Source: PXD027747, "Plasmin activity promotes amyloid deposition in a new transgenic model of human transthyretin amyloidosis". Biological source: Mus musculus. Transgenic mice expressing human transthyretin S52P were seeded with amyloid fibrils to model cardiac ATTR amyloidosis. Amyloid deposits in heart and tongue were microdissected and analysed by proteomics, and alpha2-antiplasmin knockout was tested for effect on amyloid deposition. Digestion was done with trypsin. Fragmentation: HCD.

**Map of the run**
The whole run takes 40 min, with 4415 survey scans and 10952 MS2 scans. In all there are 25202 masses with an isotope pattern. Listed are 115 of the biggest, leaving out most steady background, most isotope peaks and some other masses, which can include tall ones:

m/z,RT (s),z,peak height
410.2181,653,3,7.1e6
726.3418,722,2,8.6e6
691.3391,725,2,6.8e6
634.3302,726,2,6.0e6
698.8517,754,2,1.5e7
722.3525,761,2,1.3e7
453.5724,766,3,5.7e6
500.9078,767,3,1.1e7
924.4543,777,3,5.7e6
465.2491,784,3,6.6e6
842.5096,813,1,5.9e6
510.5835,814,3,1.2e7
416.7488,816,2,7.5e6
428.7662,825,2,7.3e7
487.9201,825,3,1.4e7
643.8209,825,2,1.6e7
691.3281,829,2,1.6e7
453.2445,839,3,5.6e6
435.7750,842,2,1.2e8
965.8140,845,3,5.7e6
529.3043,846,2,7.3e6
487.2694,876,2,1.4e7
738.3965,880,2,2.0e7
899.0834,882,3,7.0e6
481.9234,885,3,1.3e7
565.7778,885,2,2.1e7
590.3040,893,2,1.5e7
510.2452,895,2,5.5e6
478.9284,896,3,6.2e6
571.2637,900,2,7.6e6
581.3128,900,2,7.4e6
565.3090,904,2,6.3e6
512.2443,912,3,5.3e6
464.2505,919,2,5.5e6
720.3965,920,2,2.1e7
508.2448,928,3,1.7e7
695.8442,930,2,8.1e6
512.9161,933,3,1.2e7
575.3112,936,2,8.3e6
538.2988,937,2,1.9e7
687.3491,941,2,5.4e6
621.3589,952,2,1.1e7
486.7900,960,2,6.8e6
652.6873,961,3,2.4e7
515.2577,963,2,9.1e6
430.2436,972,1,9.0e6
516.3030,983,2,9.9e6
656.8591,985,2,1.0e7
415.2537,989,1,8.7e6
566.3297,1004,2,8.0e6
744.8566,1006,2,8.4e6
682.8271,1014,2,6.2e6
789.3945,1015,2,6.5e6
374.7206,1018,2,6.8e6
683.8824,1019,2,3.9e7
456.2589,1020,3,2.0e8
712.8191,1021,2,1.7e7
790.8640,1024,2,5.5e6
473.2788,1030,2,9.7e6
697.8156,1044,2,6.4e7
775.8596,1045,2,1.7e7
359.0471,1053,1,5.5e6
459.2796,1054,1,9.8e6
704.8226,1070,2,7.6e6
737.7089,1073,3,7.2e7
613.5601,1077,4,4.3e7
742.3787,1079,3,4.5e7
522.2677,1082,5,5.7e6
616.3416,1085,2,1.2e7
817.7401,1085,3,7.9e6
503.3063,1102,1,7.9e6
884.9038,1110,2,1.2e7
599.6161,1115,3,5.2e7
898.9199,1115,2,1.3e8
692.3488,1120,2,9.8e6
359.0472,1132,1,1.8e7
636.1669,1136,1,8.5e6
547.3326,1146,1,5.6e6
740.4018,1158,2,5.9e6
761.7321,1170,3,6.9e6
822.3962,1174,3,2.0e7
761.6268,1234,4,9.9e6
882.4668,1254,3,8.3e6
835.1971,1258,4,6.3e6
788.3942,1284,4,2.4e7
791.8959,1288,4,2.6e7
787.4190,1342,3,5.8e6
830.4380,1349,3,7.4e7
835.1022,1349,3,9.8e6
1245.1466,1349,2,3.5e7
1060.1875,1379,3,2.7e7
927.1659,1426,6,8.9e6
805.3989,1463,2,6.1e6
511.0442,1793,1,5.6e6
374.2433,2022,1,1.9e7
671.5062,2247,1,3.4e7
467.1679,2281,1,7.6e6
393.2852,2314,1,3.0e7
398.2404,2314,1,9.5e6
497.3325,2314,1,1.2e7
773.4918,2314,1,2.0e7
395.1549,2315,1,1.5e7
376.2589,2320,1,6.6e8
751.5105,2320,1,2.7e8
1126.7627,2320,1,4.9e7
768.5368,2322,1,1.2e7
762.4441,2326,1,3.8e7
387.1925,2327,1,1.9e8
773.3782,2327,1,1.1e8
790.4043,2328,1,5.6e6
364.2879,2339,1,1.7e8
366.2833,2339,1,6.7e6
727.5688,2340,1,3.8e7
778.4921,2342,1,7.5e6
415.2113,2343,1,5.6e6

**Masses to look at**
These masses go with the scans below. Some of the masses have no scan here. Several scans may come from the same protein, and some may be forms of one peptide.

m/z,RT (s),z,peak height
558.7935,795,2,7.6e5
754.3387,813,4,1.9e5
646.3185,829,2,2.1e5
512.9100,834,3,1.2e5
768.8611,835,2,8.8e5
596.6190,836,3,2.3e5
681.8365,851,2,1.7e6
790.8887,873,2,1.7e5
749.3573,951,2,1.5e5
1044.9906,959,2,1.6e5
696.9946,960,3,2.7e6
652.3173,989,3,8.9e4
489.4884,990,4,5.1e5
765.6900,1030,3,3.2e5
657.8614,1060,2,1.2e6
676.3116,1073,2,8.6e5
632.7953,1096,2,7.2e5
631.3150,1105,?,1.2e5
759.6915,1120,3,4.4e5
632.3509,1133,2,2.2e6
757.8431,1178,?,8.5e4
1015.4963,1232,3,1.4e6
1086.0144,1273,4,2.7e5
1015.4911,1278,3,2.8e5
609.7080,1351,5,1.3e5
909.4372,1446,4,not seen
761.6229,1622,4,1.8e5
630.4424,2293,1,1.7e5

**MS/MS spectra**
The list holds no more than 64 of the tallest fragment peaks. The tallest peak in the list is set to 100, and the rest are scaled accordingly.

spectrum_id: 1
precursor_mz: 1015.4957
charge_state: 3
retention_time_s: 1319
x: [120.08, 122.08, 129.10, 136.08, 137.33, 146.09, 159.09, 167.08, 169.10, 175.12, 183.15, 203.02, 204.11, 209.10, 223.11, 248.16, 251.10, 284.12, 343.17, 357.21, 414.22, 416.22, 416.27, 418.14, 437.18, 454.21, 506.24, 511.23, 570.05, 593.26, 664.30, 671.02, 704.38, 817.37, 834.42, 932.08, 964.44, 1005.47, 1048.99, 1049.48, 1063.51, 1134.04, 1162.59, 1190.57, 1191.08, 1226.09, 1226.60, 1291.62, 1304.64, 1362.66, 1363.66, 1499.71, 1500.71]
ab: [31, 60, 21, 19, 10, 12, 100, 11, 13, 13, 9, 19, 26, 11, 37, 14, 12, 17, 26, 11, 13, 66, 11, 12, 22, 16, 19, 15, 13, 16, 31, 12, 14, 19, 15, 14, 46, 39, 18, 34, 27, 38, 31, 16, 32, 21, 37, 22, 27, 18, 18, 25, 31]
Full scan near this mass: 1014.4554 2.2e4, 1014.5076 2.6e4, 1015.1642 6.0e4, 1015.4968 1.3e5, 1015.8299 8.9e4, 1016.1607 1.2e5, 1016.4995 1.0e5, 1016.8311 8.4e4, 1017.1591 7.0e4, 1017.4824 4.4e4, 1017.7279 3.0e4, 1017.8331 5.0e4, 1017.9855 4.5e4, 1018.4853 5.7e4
Candidates:
1. SYWKSLGISPFHEFAEVVFTANDSGPR via the M+3 peak - 0.90
From: Transthyretin (TTR, O46375, Bos taurus), a common contaminant
Fragment annotation: 175.12 is y1, 416.22 is y4, 817.37 is y8, 964.44 is y9, 1063.51 is y10, 1162.59 is y11, 1291.62 is y12, 1362.66 is y13, 251.10 is b2, 437.18 is b3, 1190.57 is b21-NH3 2+, 1304.64 is b23-H2O 2+, 223.11 is a2, 511.23 is int(PFHE), 120.08 is immonium F, 136.08 is immonium Y, 159.09 is immonium W, 1191.08 is b21-NH3 2+ isotope, 1363.66 is y13 isotope

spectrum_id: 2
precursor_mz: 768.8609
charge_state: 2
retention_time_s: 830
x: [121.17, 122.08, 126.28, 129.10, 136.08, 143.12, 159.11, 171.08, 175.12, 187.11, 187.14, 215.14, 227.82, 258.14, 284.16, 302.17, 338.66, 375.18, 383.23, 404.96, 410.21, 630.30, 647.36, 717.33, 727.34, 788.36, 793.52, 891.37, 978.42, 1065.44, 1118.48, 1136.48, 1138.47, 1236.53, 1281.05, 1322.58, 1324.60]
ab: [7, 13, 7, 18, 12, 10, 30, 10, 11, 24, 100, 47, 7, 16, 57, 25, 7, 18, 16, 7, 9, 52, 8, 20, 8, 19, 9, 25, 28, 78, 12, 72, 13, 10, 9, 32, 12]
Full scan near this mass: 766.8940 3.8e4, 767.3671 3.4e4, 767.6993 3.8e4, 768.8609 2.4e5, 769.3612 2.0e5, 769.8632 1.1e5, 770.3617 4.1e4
Candidates:
1. TISVASSCASPGTPCR - 0.99
From: Kallikrein-14 (Klk14, Q8CGR5)
Fragment annotation: 175.12 is y1, 375.18 is y3, 630.30 is y6, 717.33 is y7, 788.36 is y8, 891.37 is y9, 978.42 is y10, 1065.44 is y11, 1136.48 is y12, 1322.58 is y14, 215.14 is b2, 302.17 is b3, 284.16 is b3-H2O, 383.23 is b4-H2O, 187.14 is a2, 159.11 is int(SV-CO), 187.11 is int(SV), 258.14 is int(SVA)

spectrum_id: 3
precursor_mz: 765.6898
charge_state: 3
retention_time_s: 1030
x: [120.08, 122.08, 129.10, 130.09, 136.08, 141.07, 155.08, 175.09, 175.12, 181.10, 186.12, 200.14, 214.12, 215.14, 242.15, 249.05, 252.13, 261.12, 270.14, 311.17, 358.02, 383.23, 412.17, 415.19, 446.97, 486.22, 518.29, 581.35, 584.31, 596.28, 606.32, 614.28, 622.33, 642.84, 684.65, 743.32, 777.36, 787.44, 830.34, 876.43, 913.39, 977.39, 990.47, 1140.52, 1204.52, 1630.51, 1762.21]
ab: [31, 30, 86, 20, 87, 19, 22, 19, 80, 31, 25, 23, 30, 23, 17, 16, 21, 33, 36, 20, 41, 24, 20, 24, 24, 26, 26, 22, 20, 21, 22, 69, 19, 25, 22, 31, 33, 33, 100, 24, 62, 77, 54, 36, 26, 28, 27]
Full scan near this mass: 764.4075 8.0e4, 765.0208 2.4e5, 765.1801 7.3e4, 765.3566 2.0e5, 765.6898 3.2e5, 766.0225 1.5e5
Candidates:
1. YPTALQCVNVNIM[Oxidation]SEQACHR via the M+2 peak - 0.95
From: Kallikrein-14 (Klk14, Q8CGR5)
Fragment annotation: 175.12 is y1, 415.19 is y3, 486.22 is y4, 614.28 is y5, 743.32 is y6, 830.34 is y7, 977.39 is y8, 1204.52 is y10, 261.12 is b2, 777.36 is b7, 876.43 is b8, 990.47 is b9, 913.39 is y8-CH4SO, 1140.52 is y10-CH4SO, 186.12 is int(VN-CO), 214.12 is int(VN), 252.13 is int(PTA-H2O), 270.14 is int(PTA), 383.23 is int(PTAL), 136.08 is immonium Y

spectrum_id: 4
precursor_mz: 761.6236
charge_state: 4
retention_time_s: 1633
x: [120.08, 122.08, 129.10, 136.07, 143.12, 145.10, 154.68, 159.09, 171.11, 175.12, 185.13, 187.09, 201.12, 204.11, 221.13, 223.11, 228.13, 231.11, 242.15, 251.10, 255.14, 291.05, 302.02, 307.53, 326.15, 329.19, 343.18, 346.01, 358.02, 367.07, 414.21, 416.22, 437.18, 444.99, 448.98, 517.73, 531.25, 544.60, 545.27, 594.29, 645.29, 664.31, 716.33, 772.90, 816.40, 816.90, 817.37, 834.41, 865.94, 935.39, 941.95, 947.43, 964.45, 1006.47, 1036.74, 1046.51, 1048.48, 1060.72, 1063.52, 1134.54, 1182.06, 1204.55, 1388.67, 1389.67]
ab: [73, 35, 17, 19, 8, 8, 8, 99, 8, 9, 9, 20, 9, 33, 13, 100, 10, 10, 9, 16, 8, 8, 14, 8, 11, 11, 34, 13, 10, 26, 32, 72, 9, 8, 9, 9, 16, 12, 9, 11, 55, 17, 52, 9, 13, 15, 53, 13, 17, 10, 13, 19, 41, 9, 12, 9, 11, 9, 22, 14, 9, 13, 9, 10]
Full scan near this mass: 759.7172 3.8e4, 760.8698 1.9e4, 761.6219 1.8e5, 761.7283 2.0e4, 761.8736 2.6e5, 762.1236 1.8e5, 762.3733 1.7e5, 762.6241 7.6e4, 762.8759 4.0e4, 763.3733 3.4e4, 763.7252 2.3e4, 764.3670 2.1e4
Candidates:
1. SYWKSLGISPFHEFAEVVFTANDSGPR via the M+2 peak - 0.90
From: Transthyretin (TTR, O46375, Bos taurus), a common contaminant
Fragment annotation: 175.12 is y1, 329.19 is y3, 416.22 is y4, 531.25 is y5, 645.29 is y6, 716.33 is y7, 817.37 is y8, 964.45 is y9, 1063.52 is y10, 251.10 is b2, 437.18 is b3, 255.14 is y2-NH3, 947.43 is y9-NH3, 223.11 is a2, 143.12 is int(LG-CO), 171.11 is int(LG), 201.12 is int(SL), 120.08 is immonium F, 136.07 is immonium Y, 159.09 is immonium W

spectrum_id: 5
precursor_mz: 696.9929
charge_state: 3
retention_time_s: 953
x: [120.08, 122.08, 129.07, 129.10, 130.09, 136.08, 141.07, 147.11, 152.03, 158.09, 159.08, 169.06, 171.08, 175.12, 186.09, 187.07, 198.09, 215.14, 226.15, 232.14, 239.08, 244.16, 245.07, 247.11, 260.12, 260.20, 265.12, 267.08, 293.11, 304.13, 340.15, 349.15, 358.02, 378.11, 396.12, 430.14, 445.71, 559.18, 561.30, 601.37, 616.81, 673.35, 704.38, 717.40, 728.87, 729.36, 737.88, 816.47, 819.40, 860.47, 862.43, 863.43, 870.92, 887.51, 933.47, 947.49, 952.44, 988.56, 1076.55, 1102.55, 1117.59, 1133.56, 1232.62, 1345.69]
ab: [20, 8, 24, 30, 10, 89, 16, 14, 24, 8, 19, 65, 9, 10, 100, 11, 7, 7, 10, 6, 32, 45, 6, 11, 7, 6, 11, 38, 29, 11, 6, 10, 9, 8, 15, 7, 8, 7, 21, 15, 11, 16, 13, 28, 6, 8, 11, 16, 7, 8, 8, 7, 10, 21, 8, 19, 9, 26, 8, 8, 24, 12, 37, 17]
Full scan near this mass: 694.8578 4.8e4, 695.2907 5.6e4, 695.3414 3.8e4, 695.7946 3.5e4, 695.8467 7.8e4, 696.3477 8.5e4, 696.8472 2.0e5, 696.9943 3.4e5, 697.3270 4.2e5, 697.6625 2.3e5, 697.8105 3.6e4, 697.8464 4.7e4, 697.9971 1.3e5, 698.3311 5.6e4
Candidates:
1. GQYCYELDETAVRPGYPK - 0.99
From: Vitronectin (Vtn, P29788)
Fragment annotation: 147.11 is y1, 244.16 is y2, 561.30 is y5, 717.40 is y6, 816.47 is y7, 887.51 is y8, 988.56 is y9, 1117.59 is y10, 1232.62 is y11, 616.81 is y11 2+, 1345.69 is y12, 673.35 is y12 2+, 737.88 is y13 2+, 819.40 is y14 2+, 870.92 is y15 2+, 952.44 is y16 2+, 186.09 is b2, 349.15 is b3, 129.10 is y1-H2O, 130.09 is y1-NH3, 226.15 is y2-H2O, 728.87 is y13-H2O 2+, 729.36 is y13-NH3 2+, 169.06 is b2-NH3, 158.09 is a2, 239.08 is int(YC-CO), 245.07 is int(DE), 265.12 is int(YE-CO), 267.08 is int(YC), 293.11 is int(YE), 378.11 is int(CYE-H2O), 396.12 is int(CYE), 430.14 is int(YCY), 559.18 is int(YCYE), 136.08 is immonium Y

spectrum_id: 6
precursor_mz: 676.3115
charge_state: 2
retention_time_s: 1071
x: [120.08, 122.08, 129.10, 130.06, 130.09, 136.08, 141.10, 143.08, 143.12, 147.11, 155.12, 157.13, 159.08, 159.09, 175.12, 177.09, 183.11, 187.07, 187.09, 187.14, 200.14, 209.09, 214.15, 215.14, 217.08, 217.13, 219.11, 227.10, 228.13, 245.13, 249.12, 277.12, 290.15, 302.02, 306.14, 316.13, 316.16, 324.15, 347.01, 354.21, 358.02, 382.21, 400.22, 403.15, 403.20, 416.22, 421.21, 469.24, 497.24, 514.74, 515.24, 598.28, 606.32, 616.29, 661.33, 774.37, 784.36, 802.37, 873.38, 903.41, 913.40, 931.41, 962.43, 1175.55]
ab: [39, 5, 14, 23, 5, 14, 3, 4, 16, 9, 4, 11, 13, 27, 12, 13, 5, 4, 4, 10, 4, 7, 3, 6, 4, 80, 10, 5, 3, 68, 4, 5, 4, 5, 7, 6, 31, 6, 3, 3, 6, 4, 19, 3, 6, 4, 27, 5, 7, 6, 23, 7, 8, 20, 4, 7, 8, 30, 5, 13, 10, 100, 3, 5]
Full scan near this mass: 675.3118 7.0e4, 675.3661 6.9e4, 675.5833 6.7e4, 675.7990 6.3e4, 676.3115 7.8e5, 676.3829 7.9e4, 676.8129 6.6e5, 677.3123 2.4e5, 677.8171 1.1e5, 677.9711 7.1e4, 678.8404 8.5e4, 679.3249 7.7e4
Candidates:
1. KAADETWEPFAS - 0.98
From: Transthyretin (TTR, O46375, Bos taurus), a common contaminant
Fragment annotation: 177.09 is y2, 324.15 is y3, 421.21 is y4, 200.14 is b2, 515.24 is b5, 616.29 is b6, 802.37 is b7, 931.41 is b8, 514.74 is b9 2+, 159.08 is y2-H2O, 306.14 is y3-H2O, 403.20 is y4-H2O, 183.11 is b2-NH3, 497.24 is b5-H2O, 598.28 is b6-H2O, 784.36 is b7-H2O, 913.40 is b8-H2O, 774.37 is a7, 903.41 is a8, 143.08 is int(AA), 187.07 is int(AD), 209.09 is int(EP-H2O), 217.13 is int(PF-CO), 219.11 is int(FA), 227.10 is int(EP), 245.13 is int(PF), 316.13 is int(WE), 316.16 is int(PFA), 120.08 is immonium F, 159.09 is immonium W

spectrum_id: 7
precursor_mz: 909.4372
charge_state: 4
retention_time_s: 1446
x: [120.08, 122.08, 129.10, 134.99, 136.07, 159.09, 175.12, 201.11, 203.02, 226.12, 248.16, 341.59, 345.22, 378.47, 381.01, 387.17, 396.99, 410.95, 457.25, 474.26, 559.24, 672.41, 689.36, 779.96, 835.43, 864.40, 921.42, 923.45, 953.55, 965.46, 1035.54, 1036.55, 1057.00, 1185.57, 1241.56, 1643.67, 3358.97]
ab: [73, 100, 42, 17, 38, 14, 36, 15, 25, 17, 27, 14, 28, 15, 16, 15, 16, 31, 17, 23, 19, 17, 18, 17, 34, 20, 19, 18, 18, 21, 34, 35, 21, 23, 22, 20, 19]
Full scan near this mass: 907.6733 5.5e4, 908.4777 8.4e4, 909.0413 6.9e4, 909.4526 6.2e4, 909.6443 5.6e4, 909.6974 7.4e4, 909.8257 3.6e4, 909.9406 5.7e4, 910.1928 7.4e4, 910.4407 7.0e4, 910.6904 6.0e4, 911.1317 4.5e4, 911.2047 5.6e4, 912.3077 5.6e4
Candidates:
1. KIEFEQFLPMMQAISNN[Deamidated]KDQGGYEDFVEGLR - 0.50
2. KIEFEQFLPMMQAISN[Deamidated]NKDQGGYEDFVEGLR - 0.20
3. KIEFEQFLPMMQAISNNKDQ[Deamidated]GGYEDFVEGLR - 0.10
These differ only in where the modification sits.
From: Myosin light chain 1/3, skeletal muscle isoform (Myl1, P05977), if the peptide is right
Fragment annotation (top candidate): 175.12 is y1, 345.22 is y3, 474.26 is y4, 835.43 is y7, 1241.56 is y11, 864.40 is y15 2+, 921.42 is y16 2+, 1057.00 is y19 2+, 1035.54 is b8, 457.25 is y4-NH3, 559.24 is int(PMMQA), 120.08 is immonium F, 136.07 is immonium Y, 1036.55 is b8 isotope

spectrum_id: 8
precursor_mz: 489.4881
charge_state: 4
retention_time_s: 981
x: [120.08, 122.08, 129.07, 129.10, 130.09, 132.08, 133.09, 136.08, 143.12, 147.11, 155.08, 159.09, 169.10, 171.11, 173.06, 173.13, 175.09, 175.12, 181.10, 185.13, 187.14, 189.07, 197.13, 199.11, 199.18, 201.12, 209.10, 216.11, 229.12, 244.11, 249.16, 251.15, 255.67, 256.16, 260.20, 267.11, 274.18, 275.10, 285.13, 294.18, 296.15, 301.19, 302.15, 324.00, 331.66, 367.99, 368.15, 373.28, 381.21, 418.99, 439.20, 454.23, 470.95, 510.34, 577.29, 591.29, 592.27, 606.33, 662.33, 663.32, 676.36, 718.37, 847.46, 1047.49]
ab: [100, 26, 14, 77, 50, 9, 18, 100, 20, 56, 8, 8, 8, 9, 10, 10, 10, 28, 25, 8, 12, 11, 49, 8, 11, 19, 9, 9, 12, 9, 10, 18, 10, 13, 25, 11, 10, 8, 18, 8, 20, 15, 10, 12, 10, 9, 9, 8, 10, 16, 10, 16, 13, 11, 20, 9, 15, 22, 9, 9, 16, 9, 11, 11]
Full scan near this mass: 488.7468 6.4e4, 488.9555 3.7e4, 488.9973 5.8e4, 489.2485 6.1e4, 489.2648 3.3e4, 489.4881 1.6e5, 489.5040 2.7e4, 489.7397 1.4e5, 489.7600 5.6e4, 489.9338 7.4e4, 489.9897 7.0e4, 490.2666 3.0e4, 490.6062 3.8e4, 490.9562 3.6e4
Candidates:
1. QLTEHAVEGDCDFHILK - 0.90
From: Alpha-2-HS-glycoprotein (Ahsg, P29699)
Fragment annotation: 147.11 is y1, 260.20 is y2, 373.28 is y3, 187.14 is y3 2+, 510.34 is y4, 255.67 is y4 2+, 1047.49 is y9, 129.10 is y1-H2O, 130.09 is y1-NH3, 454.23 is b4-H2O, 591.29 is b5-H2O, 592.27 is b5-NH3, 296.15 is b5-H2O 2+, 662.33 is b6-H2O, 331.66 is b6-H2O 2+, 368.15 is int(TEH), 439.20 is int(TEHA), 120.08 is immonium F

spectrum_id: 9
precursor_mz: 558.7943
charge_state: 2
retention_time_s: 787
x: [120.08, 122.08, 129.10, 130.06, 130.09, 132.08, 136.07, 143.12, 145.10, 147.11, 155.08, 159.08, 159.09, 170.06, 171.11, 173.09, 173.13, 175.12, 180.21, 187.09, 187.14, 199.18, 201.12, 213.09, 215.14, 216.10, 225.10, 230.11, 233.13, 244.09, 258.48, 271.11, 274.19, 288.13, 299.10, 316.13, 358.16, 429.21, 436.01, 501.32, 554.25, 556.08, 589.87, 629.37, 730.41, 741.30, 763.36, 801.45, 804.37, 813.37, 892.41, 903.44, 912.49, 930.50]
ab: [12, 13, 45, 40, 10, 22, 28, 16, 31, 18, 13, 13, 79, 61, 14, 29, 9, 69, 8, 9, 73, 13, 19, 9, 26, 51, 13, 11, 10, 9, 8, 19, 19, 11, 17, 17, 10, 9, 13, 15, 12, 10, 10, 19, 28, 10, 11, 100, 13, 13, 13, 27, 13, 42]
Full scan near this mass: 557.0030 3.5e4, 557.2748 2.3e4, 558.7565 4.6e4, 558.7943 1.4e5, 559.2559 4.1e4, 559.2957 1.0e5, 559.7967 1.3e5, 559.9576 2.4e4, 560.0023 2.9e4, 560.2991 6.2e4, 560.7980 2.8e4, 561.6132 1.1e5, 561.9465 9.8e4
Candidates:
1. WEATQQVVR - 0.99
From: Kallikrein-14 (Klk14, Q8CGR5)
Fragment annotation: 175.12 is y1, 274.19 is y2, 501.32 is y4, 629.37 is y5, 730.41 is y6, 801.45 is y7, 930.50 is y8, 316.13 is b2, 912.49 is y8-H2O, 288.13 is a2, 429.21 is int(ATQQ), 159.09 is immonium W

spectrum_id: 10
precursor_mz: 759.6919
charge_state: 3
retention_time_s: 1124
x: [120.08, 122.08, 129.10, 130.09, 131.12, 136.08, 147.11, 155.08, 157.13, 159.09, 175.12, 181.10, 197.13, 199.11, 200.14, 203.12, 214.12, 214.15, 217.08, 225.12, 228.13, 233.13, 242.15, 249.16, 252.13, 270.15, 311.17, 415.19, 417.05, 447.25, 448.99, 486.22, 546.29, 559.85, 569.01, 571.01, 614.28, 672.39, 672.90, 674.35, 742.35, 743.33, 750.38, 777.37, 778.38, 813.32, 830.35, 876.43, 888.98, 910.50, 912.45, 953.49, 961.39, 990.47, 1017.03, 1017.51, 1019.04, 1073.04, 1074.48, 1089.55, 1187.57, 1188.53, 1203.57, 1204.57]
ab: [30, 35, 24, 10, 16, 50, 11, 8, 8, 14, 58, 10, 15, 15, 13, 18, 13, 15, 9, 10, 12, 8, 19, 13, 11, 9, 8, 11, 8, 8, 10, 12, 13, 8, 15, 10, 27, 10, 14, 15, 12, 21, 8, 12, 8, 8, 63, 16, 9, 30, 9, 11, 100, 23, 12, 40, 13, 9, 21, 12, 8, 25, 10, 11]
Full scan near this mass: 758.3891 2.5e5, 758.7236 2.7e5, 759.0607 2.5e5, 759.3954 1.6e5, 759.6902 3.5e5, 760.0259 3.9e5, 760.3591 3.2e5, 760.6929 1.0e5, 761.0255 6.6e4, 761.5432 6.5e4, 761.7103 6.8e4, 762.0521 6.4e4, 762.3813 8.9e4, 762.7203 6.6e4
Candidates:
1. YPTALQCVNVNIMSEQACHR - 0.98
From: Kallikrein-14 (Klk14, Q8CGR5)
Fragment annotation: 175.12 is y1, 415.19 is y3, 486.22 is y4, 614.28 is y5, 743.33 is y6, 830.35 is y7, 961.39 is y8, 1074.48 is y9, 1188.53 is y10, 546.29 is b5, 674.35 is b6, 777.37 is b7, 876.43 is b8, 990.47 is b9, 1089.55 is b10, 1203.57 is b11, 813.32 is y7-NH3, 742.35 is y13-NH3 2+, 233.13 is a2, 181.10 is int(PT-H2O), 199.11 is int(PT), 200.14 is int(NI-CO), 214.12 is int(VN), 214.15 is int(LQ-CO), 217.08 is int(SE), 228.13 is int(NI), 242.15 is int(LQ), 136.08 is immonium Y, 1204.57 is b11 isotope

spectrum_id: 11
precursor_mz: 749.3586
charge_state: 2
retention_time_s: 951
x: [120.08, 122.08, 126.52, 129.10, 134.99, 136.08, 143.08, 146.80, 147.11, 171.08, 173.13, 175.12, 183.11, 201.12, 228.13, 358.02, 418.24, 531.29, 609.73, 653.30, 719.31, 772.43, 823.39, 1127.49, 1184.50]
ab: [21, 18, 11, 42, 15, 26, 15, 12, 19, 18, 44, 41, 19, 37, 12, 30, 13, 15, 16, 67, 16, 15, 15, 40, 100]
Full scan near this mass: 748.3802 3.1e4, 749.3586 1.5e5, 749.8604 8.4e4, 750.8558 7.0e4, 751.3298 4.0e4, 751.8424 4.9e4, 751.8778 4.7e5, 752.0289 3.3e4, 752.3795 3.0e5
Candidates:
1. ISIGGGSCGIGGGYGSR - 0.90
From: Keratin, type II cytoskeletal 6A (Krt6a, P50446) (or a close relative), a common contaminant
Fragment annotation: 175.12 is y1, 653.30 is y7, 823.39 is y9, 1127.49 is y13, 1184.50 is y14, 201.12 is b2, 183.11 is b2-H2O, 173.13 is a2, 228.13 is int(IGG), 136.08 is immonium Y

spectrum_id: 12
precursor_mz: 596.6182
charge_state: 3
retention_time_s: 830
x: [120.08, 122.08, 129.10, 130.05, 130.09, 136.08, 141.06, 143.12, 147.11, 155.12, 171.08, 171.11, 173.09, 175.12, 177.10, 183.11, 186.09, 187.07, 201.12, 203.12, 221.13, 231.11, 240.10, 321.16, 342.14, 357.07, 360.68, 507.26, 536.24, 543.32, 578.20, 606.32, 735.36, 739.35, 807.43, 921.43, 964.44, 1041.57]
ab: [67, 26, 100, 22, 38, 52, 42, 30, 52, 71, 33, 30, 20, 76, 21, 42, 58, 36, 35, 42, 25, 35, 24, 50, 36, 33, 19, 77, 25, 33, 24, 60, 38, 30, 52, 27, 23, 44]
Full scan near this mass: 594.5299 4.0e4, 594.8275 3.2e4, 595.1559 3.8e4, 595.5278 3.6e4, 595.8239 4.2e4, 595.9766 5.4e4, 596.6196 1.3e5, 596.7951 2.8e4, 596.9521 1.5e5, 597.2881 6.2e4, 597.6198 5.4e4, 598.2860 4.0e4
Candidates:
1. ANLM[Oxidation]HNLGGEEVSVACK - 0.90
From: Alpha-2-HS-glycoprotein (Ahsg, P29699)
Fragment annotation: 147.11 is y1, 321.16 is y3, 507.26 is y5, 606.32 is y6, 735.36 is y7, 921.43 is y9, 186.09 is b2, 129.10 is y1-H2O, 130.09 is y1-NH3

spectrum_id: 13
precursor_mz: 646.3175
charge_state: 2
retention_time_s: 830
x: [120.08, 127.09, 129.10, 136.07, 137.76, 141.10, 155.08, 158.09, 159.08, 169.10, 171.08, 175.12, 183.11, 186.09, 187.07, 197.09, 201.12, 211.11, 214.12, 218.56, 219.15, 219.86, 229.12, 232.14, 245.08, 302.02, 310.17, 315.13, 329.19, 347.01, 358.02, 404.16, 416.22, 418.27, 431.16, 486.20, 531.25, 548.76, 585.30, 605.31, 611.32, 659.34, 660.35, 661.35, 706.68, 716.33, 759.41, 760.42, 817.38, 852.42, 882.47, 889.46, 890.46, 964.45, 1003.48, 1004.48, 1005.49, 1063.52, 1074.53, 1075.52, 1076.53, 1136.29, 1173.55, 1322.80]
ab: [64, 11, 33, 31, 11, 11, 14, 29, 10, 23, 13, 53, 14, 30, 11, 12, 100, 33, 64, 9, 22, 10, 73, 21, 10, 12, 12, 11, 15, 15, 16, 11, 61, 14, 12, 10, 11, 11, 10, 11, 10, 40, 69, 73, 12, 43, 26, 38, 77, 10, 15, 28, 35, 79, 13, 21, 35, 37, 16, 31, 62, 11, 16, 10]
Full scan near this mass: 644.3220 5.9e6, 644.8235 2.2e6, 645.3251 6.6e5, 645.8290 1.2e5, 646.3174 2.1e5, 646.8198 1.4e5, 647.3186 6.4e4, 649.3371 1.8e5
Candidates:
1. EVVFTANDSGPR - 0.99
From: Transthyretin (TTR, O46375, Bos taurus), a common contaminant
Fragment annotation: 175.12 is y1, 329.19 is y3, 416.22 is y4, 531.25 is y5, 716.33 is y7, 817.38 is y8, 964.45 is y9, 1063.52 is y10, 229.12 is b2, 158.09 is y1-NH3, 211.11 is b2-H2O, 310.17 is b3-H2O, 201.12 is a2, 120.08 is immonium F

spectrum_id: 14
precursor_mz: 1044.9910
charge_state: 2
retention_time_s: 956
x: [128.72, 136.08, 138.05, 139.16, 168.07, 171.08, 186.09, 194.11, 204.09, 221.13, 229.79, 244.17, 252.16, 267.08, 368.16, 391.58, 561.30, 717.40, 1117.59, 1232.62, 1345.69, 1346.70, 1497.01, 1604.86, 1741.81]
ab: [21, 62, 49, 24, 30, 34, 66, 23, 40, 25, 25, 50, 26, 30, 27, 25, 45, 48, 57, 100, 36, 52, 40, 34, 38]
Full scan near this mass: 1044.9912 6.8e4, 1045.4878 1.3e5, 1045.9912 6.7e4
Same neutral mass as scan 5, at another charge and at about the same time. Recurring here: scan 5's b2, y2, y5, y6, y10, y11 and y12.
Candidates:
1. GQYCYELDETAVRPGYPK - 0.90
From: Vitronectin (Vtn, P29788)
Fragment annotation: 244.17 is y2, 561.30 is y5, 717.40 is y6, 1117.59 is y10, 1232.62 is y11, 1345.69 is y12, 186.09 is b2, 267.08 is int(YC), 136.08 is immonium Y

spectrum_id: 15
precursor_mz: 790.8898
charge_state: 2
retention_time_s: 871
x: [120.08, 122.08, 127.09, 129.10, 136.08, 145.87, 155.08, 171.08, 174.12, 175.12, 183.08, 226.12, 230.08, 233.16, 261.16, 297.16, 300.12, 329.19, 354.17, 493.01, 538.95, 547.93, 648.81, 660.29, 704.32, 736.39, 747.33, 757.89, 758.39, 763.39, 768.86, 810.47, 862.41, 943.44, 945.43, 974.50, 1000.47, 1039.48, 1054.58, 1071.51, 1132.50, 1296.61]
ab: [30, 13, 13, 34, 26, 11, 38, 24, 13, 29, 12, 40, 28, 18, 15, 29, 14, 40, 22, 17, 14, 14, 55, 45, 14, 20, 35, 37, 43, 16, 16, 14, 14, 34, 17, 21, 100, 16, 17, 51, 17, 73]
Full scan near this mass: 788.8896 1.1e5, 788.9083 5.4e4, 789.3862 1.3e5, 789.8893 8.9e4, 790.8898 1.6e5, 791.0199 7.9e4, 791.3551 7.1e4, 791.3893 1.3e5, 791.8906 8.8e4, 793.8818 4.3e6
Candidates:
1. VGQPGAAGPVSPMCPGR - 0.99
From: Alpha-2-HS-glycoprotein (Ahsg, P29699)
Fragment annotation: 175.12 is y1, 329.19 is y3, 660.29 is y6, 747.33 is y7, 943.44 is y9, 1000.47 is y10, 1071.51 is y11, 1296.61 is y14, 648.81 is y14 2+, 704.32 is y15-NH3 2+, 129.10 is a2, 127.09 is int(PG-CO), 155.08 is int(PG), 226.12 is int(QP), 297.16 is int(PGAA), 354.17 is int(QPGA)

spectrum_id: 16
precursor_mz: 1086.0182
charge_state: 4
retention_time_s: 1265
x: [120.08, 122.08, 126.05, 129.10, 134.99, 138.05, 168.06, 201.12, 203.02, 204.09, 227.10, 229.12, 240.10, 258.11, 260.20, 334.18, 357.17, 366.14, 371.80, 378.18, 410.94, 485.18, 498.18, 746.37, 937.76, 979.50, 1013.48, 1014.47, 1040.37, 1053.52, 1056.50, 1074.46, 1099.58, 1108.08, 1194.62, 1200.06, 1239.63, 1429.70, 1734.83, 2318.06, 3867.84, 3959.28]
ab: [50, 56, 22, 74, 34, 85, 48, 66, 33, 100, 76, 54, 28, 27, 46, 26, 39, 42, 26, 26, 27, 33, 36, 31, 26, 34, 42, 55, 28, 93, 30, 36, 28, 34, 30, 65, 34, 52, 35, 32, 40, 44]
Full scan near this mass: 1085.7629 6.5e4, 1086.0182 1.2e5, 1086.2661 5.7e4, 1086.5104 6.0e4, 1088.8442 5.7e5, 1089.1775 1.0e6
Candidates:
1. VEQQEEILRPDTTDQGTPEFPEEELCSGKPFDAFTDLK via the M+2 peak - 0.60
From: Vitronectin (Vtn, P29788), if the peptide is right
Fragment annotation: 260.20 is y2, 1053.52 is y9, 1013.48 is y18 2+, 1200.06 is y21 2+, 229.12 is b2, 357.17 is b3, 129.10 is y1-H2O, 201.12 is a2, 485.18 is int(PEEE), 120.08 is immonium F

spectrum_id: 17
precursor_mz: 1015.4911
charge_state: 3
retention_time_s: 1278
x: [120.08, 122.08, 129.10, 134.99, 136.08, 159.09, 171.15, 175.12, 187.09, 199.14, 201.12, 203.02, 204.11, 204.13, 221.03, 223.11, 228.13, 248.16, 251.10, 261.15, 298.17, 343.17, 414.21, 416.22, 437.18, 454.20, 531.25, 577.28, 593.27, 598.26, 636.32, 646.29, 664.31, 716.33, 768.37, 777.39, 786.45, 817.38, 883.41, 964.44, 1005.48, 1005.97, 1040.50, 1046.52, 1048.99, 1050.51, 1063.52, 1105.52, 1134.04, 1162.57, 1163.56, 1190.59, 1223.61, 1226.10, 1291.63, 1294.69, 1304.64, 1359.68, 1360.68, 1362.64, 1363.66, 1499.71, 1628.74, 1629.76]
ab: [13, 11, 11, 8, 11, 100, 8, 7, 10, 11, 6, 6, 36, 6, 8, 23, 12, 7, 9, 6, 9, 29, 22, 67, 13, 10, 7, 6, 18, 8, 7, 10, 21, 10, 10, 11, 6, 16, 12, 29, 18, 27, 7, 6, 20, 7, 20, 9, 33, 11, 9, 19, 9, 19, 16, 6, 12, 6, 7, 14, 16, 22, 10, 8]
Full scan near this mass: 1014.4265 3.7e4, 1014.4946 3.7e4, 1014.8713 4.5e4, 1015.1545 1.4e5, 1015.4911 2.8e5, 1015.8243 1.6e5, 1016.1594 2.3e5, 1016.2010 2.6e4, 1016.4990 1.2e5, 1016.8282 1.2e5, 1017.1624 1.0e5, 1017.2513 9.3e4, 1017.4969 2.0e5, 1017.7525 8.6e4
Candidates:
1. SYWKSLGISPFHEFAEVVFTANDSGPR via the M+3 peak - 0.90
From: Transthyretin (TTR, O46375, Bos taurus), a common contaminant
Fragment annotation: 175.12 is y1, 416.22 is y4, 531.25 is y5, 716.33 is y7, 817.38 is y8, 964.44 is y9, 1063.52 is y10, 1162.57 is y11, 1291.63 is y12, 1362.64 is y13, 251.10 is b2, 437.18 is b3, 1190.59 is b21-NH3 2+, 1304.64 is b23-H2O 2+, 223.11 is a2, 171.15 is int(VV-CO), 199.14 is int(VV), 201.12 is int(SL), 298.17 is int(ISP), 120.08 is immonium F, 136.08 is immonium Y, 159.09 is immonium W

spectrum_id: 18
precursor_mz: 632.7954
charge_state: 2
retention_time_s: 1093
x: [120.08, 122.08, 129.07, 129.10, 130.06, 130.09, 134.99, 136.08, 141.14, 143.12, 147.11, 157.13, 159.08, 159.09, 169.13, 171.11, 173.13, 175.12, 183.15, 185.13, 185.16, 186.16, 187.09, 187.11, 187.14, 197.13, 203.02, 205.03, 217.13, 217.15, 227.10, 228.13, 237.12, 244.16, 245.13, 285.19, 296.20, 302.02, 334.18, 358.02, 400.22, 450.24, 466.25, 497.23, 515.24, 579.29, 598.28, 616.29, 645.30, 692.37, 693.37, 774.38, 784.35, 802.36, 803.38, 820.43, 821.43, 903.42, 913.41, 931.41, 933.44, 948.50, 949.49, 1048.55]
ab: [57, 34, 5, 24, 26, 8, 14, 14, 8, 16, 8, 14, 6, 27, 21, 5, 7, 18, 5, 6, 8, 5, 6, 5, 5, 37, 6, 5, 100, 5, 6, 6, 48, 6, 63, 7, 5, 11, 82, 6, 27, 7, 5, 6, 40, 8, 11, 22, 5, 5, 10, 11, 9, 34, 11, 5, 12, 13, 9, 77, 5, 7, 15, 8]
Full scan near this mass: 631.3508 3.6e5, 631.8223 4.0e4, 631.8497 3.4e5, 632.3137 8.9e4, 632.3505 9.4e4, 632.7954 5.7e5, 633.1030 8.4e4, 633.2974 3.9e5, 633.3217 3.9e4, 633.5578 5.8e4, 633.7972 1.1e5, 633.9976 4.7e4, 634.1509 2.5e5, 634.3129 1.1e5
Relative to scan 6, the neutral mass is about 87.03 Da lighter. Shared peaks include that scan's b5, b6, b7 and b8. Shifted by that mass: scan 6's y3 to 237.12 (y2 here), y4 to 334.18 (y3 here).
Candidates:
1. KAADETWEPFA - 0.99
From: Transthyretin (TTR, O46375, Bos taurus), a common contaminant
Fragment annotation: 237.12 is y2, 334.18 is y3, 515.24 is b5, 616.29 is b6, 802.36 is b7, 931.41 is b8, 497.23 is b5-H2O, 598.28 is b6-H2O, 784.35 is b7-H2O, 774.38 is a7, 903.42 is a8, 120.08 is immonium F, 159.09 is immonium W

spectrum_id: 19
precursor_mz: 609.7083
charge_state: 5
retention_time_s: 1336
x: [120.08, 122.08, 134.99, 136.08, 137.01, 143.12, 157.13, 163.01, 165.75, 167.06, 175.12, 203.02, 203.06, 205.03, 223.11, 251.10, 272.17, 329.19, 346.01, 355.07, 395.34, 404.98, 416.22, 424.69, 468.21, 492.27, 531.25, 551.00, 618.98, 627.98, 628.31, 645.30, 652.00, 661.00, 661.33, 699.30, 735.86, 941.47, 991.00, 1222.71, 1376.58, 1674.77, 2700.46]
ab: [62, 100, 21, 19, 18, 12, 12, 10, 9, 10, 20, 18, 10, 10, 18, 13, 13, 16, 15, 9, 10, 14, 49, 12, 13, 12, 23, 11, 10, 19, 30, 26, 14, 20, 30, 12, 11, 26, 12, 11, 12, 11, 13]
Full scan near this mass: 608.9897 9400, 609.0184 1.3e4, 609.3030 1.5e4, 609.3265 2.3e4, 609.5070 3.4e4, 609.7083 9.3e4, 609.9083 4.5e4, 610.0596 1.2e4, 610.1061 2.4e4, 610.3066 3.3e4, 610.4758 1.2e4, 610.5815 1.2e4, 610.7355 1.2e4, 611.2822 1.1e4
Candidates:
1. SYWKSLGISPFHEFAEVVFTANDSGPR via the M+3 peak - 0.90
From: Transthyretin (TTR, O46375, Bos taurus), a common contaminant
Fragment annotation: 175.12 is y1, 272.17 is y2, 329.19 is y3, 416.22 is y4, 531.25 is y5, 645.30 is y6, 251.10 is b2, 699.30 is y7-NH3, 223.11 is a2, 120.08 is immonium F, 136.08 is immonium Y

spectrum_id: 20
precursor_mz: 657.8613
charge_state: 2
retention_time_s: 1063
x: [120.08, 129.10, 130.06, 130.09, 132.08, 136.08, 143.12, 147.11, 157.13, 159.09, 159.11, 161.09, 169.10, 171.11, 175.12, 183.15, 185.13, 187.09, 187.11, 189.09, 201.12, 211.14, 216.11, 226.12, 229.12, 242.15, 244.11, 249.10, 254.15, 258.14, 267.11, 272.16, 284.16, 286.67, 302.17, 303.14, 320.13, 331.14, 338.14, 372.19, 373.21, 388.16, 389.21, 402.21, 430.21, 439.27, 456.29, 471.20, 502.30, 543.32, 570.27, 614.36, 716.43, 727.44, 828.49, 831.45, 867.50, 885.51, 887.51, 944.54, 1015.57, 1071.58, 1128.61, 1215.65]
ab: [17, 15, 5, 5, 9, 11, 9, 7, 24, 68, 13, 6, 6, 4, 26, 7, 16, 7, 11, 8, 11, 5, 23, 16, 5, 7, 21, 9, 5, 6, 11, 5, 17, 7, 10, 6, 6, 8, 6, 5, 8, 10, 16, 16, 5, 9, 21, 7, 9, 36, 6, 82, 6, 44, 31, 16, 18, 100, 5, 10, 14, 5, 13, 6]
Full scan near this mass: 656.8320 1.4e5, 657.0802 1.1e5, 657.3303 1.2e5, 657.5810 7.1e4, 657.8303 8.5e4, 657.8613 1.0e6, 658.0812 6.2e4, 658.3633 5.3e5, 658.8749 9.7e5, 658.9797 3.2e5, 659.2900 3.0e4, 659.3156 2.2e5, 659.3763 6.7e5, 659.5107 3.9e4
Candidates:
1. VSGWGTIASPIAR - 0.99
From: Kallikrein-14 (Klk14, Q8CGR5)
Fragment annotation: 175.12 is y1, 456.29 is y4, 543.32 is y5, 614.36 is y6, 727.44 is y7, 828.49 is y8, 885.51 is y9, 1071.58 is y10, 1128.61 is y11, 1215.65 is y12, 187.11 is b2, 430.21 is b4, 439.27 is y4-NH3, 867.50 is y9-H2O, 169.10 is b2-H2O, 226.12 is b3-H2O, 570.27 is b6-H2O, 159.11 is a2, 402.21 is a4, 157.13 is int(IA-CO), 183.15 is int(PI-CO), 185.13 is int(IA), 211.14 is int(PI), 216.11 is int(GW-CO), 244.11 is int(GW), 254.15 is int(GTI-H2O), 272.16 is int(GTI), 331.14 is int(SGW), 373.21 is int(TIAS), 388.16 is int(SGWG), 159.09 is immonium W

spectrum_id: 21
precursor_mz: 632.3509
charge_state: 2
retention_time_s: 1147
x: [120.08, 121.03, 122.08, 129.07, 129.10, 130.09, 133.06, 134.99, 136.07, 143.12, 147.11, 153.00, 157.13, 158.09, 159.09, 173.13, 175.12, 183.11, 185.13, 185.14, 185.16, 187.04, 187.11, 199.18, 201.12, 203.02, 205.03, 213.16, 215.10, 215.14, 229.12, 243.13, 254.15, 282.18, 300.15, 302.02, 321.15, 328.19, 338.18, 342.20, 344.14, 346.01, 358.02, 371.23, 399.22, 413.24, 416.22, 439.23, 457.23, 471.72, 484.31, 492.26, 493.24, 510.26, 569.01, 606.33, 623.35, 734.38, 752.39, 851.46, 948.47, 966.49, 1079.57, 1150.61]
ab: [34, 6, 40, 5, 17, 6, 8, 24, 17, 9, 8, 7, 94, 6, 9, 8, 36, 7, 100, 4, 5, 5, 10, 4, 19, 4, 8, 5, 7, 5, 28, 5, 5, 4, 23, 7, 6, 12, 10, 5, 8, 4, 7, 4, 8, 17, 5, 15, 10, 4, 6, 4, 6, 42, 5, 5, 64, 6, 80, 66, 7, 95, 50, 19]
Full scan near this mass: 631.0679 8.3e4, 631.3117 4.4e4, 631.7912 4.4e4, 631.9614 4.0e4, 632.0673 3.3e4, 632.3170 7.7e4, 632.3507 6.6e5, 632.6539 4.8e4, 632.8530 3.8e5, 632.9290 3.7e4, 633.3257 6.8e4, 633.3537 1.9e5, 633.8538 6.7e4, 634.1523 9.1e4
Candidates:
1. LALDVEIATYR - 0.99
From: Keratin, type II cytoskeletal 6A (Krt6a, P50446) (or a close relative), a common contaminant
Fragment annotation: 175.12 is y1, 338.18 is y2, 439.23 is y3, 510.26 is y4, 623.35 is y5, 752.39 is y6, 851.46 is y7, 966.49 is y8, 1079.57 is y9, 1150.61 is y10, 185.13 is b2, 413.24 is b4, 158.09 is y1-NH3, 321.15 is y2-NH3, 492.26 is y4-H2O, 493.24 is y4-NH3, 606.33 is y5-NH3, 734.38 is y6-H2O, 948.47 is y8-H2O, 157.13 is a2, 187.11 is int(DV-CO), 201.12 is int(LD-CO), 215.10 is int(DV), 215.14 is int(EI-CO), 229.12 is int(LD), 243.13 is int(EI), 300.15 is int(ALD), 328.19 is int(LDV), 342.20 is int(VEI), 344.14 is int(DVE), 399.22 is int(ALDV), 457.23 is int(LDVE), 136.07 is immonium Y

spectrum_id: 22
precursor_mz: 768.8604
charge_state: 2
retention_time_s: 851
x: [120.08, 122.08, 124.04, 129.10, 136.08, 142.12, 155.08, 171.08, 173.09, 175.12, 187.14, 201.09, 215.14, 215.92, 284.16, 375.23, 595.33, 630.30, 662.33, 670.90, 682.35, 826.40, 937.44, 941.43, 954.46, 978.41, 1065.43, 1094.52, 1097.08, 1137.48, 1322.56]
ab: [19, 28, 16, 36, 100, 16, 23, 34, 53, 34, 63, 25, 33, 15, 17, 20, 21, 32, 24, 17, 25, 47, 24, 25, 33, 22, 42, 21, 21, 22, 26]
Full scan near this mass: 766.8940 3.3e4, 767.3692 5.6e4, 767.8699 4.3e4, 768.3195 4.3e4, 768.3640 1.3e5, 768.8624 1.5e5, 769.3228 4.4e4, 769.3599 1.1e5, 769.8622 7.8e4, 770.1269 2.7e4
The same precursor as scan 2 and at about the same time. The peaks in common include that scan's b2, y1, y6, y10, y11 and y14.
Candidates:
1. TISVASSCASPGTPCR - 0.90
From: Kallikrein-14 (Klk14, Q8CGR5)
Fragment annotation: 175.12 is y1, 630.30 is y6, 978.41 is y10, 1065.43 is y11, 1322.56 is y14, 215.14 is b2, 284.16 is b3-H2O, 187.14 is a2

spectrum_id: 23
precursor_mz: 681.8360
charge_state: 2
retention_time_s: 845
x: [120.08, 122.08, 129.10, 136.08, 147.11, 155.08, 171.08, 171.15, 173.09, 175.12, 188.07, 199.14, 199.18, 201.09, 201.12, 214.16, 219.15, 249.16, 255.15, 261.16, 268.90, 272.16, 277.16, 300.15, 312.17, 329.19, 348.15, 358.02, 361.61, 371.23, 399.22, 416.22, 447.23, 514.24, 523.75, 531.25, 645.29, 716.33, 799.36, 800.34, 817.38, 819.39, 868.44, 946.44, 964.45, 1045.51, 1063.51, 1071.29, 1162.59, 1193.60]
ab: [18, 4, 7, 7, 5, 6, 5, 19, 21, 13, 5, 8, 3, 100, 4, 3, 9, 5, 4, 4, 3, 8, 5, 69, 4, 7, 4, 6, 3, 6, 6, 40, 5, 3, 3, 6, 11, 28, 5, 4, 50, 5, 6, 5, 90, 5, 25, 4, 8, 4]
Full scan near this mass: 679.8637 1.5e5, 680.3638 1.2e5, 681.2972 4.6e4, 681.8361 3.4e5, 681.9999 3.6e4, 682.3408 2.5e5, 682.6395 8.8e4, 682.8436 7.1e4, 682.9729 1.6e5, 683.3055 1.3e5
Candidates:
1. VAIDFTASNGDPR - 0.85
From: Copine-4 (Cpne4, Q8BLR2) (or a close relative)
Fragment annotation: 175.12 is y1, 645.29 is y6, 716.33 is y7, 817.38 is y8, 964.45 is y9, 399.22 is b4, 255.15 is y2-NH3, 799.36 is y8-H2O, 946.44 is y9-H2O, 371.23 is a4, 300.15 is int(AID), 447.23 is int(AIDF), 120.08 is immonium F

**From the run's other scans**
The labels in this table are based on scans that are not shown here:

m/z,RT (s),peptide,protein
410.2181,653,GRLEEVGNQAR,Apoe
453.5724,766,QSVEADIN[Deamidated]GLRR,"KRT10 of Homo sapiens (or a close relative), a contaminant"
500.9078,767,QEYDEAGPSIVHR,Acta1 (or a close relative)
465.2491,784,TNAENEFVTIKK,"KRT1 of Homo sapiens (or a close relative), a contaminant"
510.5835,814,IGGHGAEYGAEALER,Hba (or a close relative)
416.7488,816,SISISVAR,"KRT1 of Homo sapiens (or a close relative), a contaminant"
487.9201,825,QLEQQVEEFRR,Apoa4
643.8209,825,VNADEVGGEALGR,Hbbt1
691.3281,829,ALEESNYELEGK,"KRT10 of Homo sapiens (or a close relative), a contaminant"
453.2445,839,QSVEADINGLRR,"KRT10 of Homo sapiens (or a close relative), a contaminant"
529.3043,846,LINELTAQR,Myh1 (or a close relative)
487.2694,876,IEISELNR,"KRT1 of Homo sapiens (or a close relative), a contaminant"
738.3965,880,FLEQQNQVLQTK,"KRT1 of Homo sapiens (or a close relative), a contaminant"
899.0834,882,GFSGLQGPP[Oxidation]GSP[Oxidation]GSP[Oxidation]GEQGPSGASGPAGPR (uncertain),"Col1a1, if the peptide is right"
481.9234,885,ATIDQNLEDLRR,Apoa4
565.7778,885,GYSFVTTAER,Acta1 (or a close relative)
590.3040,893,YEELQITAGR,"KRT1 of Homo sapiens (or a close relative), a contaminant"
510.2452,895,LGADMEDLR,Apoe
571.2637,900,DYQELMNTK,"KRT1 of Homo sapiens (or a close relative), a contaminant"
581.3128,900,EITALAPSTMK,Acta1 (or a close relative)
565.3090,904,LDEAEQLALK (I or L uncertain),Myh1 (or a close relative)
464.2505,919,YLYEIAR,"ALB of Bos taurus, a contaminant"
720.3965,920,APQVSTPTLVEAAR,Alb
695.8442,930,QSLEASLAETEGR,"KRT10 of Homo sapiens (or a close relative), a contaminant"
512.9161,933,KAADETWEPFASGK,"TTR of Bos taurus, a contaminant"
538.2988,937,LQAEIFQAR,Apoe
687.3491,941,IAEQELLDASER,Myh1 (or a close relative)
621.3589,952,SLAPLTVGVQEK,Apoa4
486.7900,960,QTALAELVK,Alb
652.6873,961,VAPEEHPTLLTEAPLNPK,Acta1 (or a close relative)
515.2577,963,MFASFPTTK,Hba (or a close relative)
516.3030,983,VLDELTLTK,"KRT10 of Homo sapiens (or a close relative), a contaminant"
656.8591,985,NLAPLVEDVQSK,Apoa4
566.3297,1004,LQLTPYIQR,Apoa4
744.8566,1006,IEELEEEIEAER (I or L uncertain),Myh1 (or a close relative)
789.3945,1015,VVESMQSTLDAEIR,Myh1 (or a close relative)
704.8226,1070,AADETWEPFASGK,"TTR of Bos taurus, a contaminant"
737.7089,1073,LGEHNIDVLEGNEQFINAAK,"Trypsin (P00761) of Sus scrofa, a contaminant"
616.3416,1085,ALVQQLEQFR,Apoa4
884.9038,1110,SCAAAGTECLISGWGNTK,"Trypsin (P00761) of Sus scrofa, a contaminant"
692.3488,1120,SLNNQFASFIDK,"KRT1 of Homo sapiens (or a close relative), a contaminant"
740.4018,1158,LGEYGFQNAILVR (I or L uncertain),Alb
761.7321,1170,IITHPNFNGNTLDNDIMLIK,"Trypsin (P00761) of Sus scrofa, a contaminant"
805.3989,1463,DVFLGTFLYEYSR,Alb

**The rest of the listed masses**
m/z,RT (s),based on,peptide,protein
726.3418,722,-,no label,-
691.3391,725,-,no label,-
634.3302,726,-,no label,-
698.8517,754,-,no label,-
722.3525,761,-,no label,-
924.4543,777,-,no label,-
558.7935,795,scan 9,WEATQQVVR,Klk14
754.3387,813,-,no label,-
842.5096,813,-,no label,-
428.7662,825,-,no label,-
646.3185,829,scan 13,EVVFTANDSGPR,"TTR of Bos taurus, a contaminant"
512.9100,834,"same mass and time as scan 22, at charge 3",TISVASSCASPGTPCR,Klk14
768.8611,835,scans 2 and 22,TISVASSCASPGTPCR,Klk14
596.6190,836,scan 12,ANLM[Oxidation]HNLGGEEVSVACK,Ahsg
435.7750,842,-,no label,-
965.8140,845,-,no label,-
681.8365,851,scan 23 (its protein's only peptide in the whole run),VAIDFTASNGDPR,Cpne4 (or a close relative) (rests on one peptide)
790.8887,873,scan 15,VGQPGAAGPVSPMCPGR,Ahsg
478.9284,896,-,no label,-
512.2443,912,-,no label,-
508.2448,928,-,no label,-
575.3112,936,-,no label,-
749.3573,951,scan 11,ISIGGGSCGIGGGYGSR,"Krt6a (or a close relative), a contaminant"
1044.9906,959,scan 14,GQYCYELDETAVRPGYPK,Vtn
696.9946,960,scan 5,GQYCYELDETAVRPGYPK,Vtn
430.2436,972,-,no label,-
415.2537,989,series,"likely a PEG-type polymer or detergent, one of a series 44.026 Da apart in neutral mass",-
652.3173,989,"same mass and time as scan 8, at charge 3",QLTEHAVEGDCDFHILK,Ahsg
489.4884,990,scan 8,QLTEHAVEGDCDFHILK,Ahsg
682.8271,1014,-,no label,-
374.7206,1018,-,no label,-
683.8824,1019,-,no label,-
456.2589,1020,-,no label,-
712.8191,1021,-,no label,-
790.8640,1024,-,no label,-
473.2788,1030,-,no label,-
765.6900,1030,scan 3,YPTALQCVNVNIM[Oxidation]SEQACHR via the M+2 peak,Klk14
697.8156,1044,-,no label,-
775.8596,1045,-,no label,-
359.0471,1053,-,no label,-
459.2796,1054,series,"likely a PEG-type polymer or detergent, one of a series 44.026 Da apart in neutral mass",-
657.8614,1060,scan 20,VSGWGTIASPIAR,Klk14
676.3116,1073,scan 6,KAADETWEPFAS,"TTR of Bos taurus, a contaminant"
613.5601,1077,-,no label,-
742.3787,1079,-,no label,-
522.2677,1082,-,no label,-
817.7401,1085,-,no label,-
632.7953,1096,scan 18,KAADETWEPFA,"TTR of Bos taurus, a contaminant"
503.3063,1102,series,"likely a PEG-type polymer or detergent, one of a series 44.026 Da apart in neutral mass",-
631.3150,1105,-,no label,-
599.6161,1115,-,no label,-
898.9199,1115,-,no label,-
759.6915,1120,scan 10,YPTALQCVNVNIMSEQACHR,Klk14
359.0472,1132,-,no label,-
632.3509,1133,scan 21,LALDVEIATYR,"Krt6a (or a close relative), a contaminant"
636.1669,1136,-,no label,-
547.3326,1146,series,"likely a PEG-type polymer or detergent, one of a series 44.026 Da apart in neutral mass",-
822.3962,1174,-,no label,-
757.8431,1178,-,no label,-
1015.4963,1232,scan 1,SYWKSLGISPFHEFAEVVFTANDSGPR via the M+3 peak,"TTR of Bos taurus, a contaminant"
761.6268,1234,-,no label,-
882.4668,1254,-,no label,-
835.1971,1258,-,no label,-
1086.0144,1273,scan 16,VEQQEEILRPDTTDQGTPEFPEEELCSGKPFDAFTDLK via the M+2 peak (uncertain),"Vtn, if the peptide is right"
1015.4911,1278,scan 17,SYWKSLGISPFHEFAEVVFTANDSGPR via the M+3 peak,"TTR of Bos taurus, a contaminant"
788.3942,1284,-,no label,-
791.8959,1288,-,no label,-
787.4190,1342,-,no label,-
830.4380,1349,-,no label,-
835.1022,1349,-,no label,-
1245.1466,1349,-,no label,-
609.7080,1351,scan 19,SYWKSLGISPFHEFAEVVFTANDSGPR via the M+3 peak,"TTR of Bos taurus, a contaminant"
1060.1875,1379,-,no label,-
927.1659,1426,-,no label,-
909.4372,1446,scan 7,KIEFEQFLPMMQAISNN[Deamidated]KDQGGYEDFVEGLR (only a guess),"Myl1, if the peptide is right"
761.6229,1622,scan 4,SYWKSLGISPFHEFAEVVFTANDSGPR via the M+2 peak,"TTR of Bos taurus, a contaminant"
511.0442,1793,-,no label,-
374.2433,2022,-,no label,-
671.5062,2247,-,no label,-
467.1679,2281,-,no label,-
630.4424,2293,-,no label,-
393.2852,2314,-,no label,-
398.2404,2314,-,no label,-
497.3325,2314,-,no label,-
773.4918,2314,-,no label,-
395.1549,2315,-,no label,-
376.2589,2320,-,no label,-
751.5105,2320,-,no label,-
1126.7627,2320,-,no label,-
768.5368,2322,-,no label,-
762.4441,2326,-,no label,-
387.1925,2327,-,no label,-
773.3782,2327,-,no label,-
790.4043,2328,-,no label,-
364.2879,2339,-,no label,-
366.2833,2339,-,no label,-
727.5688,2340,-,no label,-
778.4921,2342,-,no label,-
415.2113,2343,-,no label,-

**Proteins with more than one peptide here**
- Scans 1, 4, 6, 13, 17, 18 and 19: 4 peptides of Transthyretin (TTR, O46375, Bos taurus), a common contaminant. These scans cover residues 55-66 and 97-123 of its 147 residues.
- Scans 2, 3, 9, 10, 20 and 22: 4 peptides of Kallikrein-14 (Klk14, Q8CGR5). These scans cover residues 84-92 and 128-176 of its 250 residues.
- Scans 8, 12 and 15: 3 peptides of Alpha-2-HS-glycoprotein (Ahsg, P29699). These scans cover residues 104-120, 232-248 and 323-339 of its 345 residues.
- Scans 11 and 21: 2 peptides of Keratin, type II cytoskeletal 6A (Krt6a, P50446), a common contaminant. These scans cover residues 68-84 and 445-455 of its 553 residues. Each could also come from a close relative.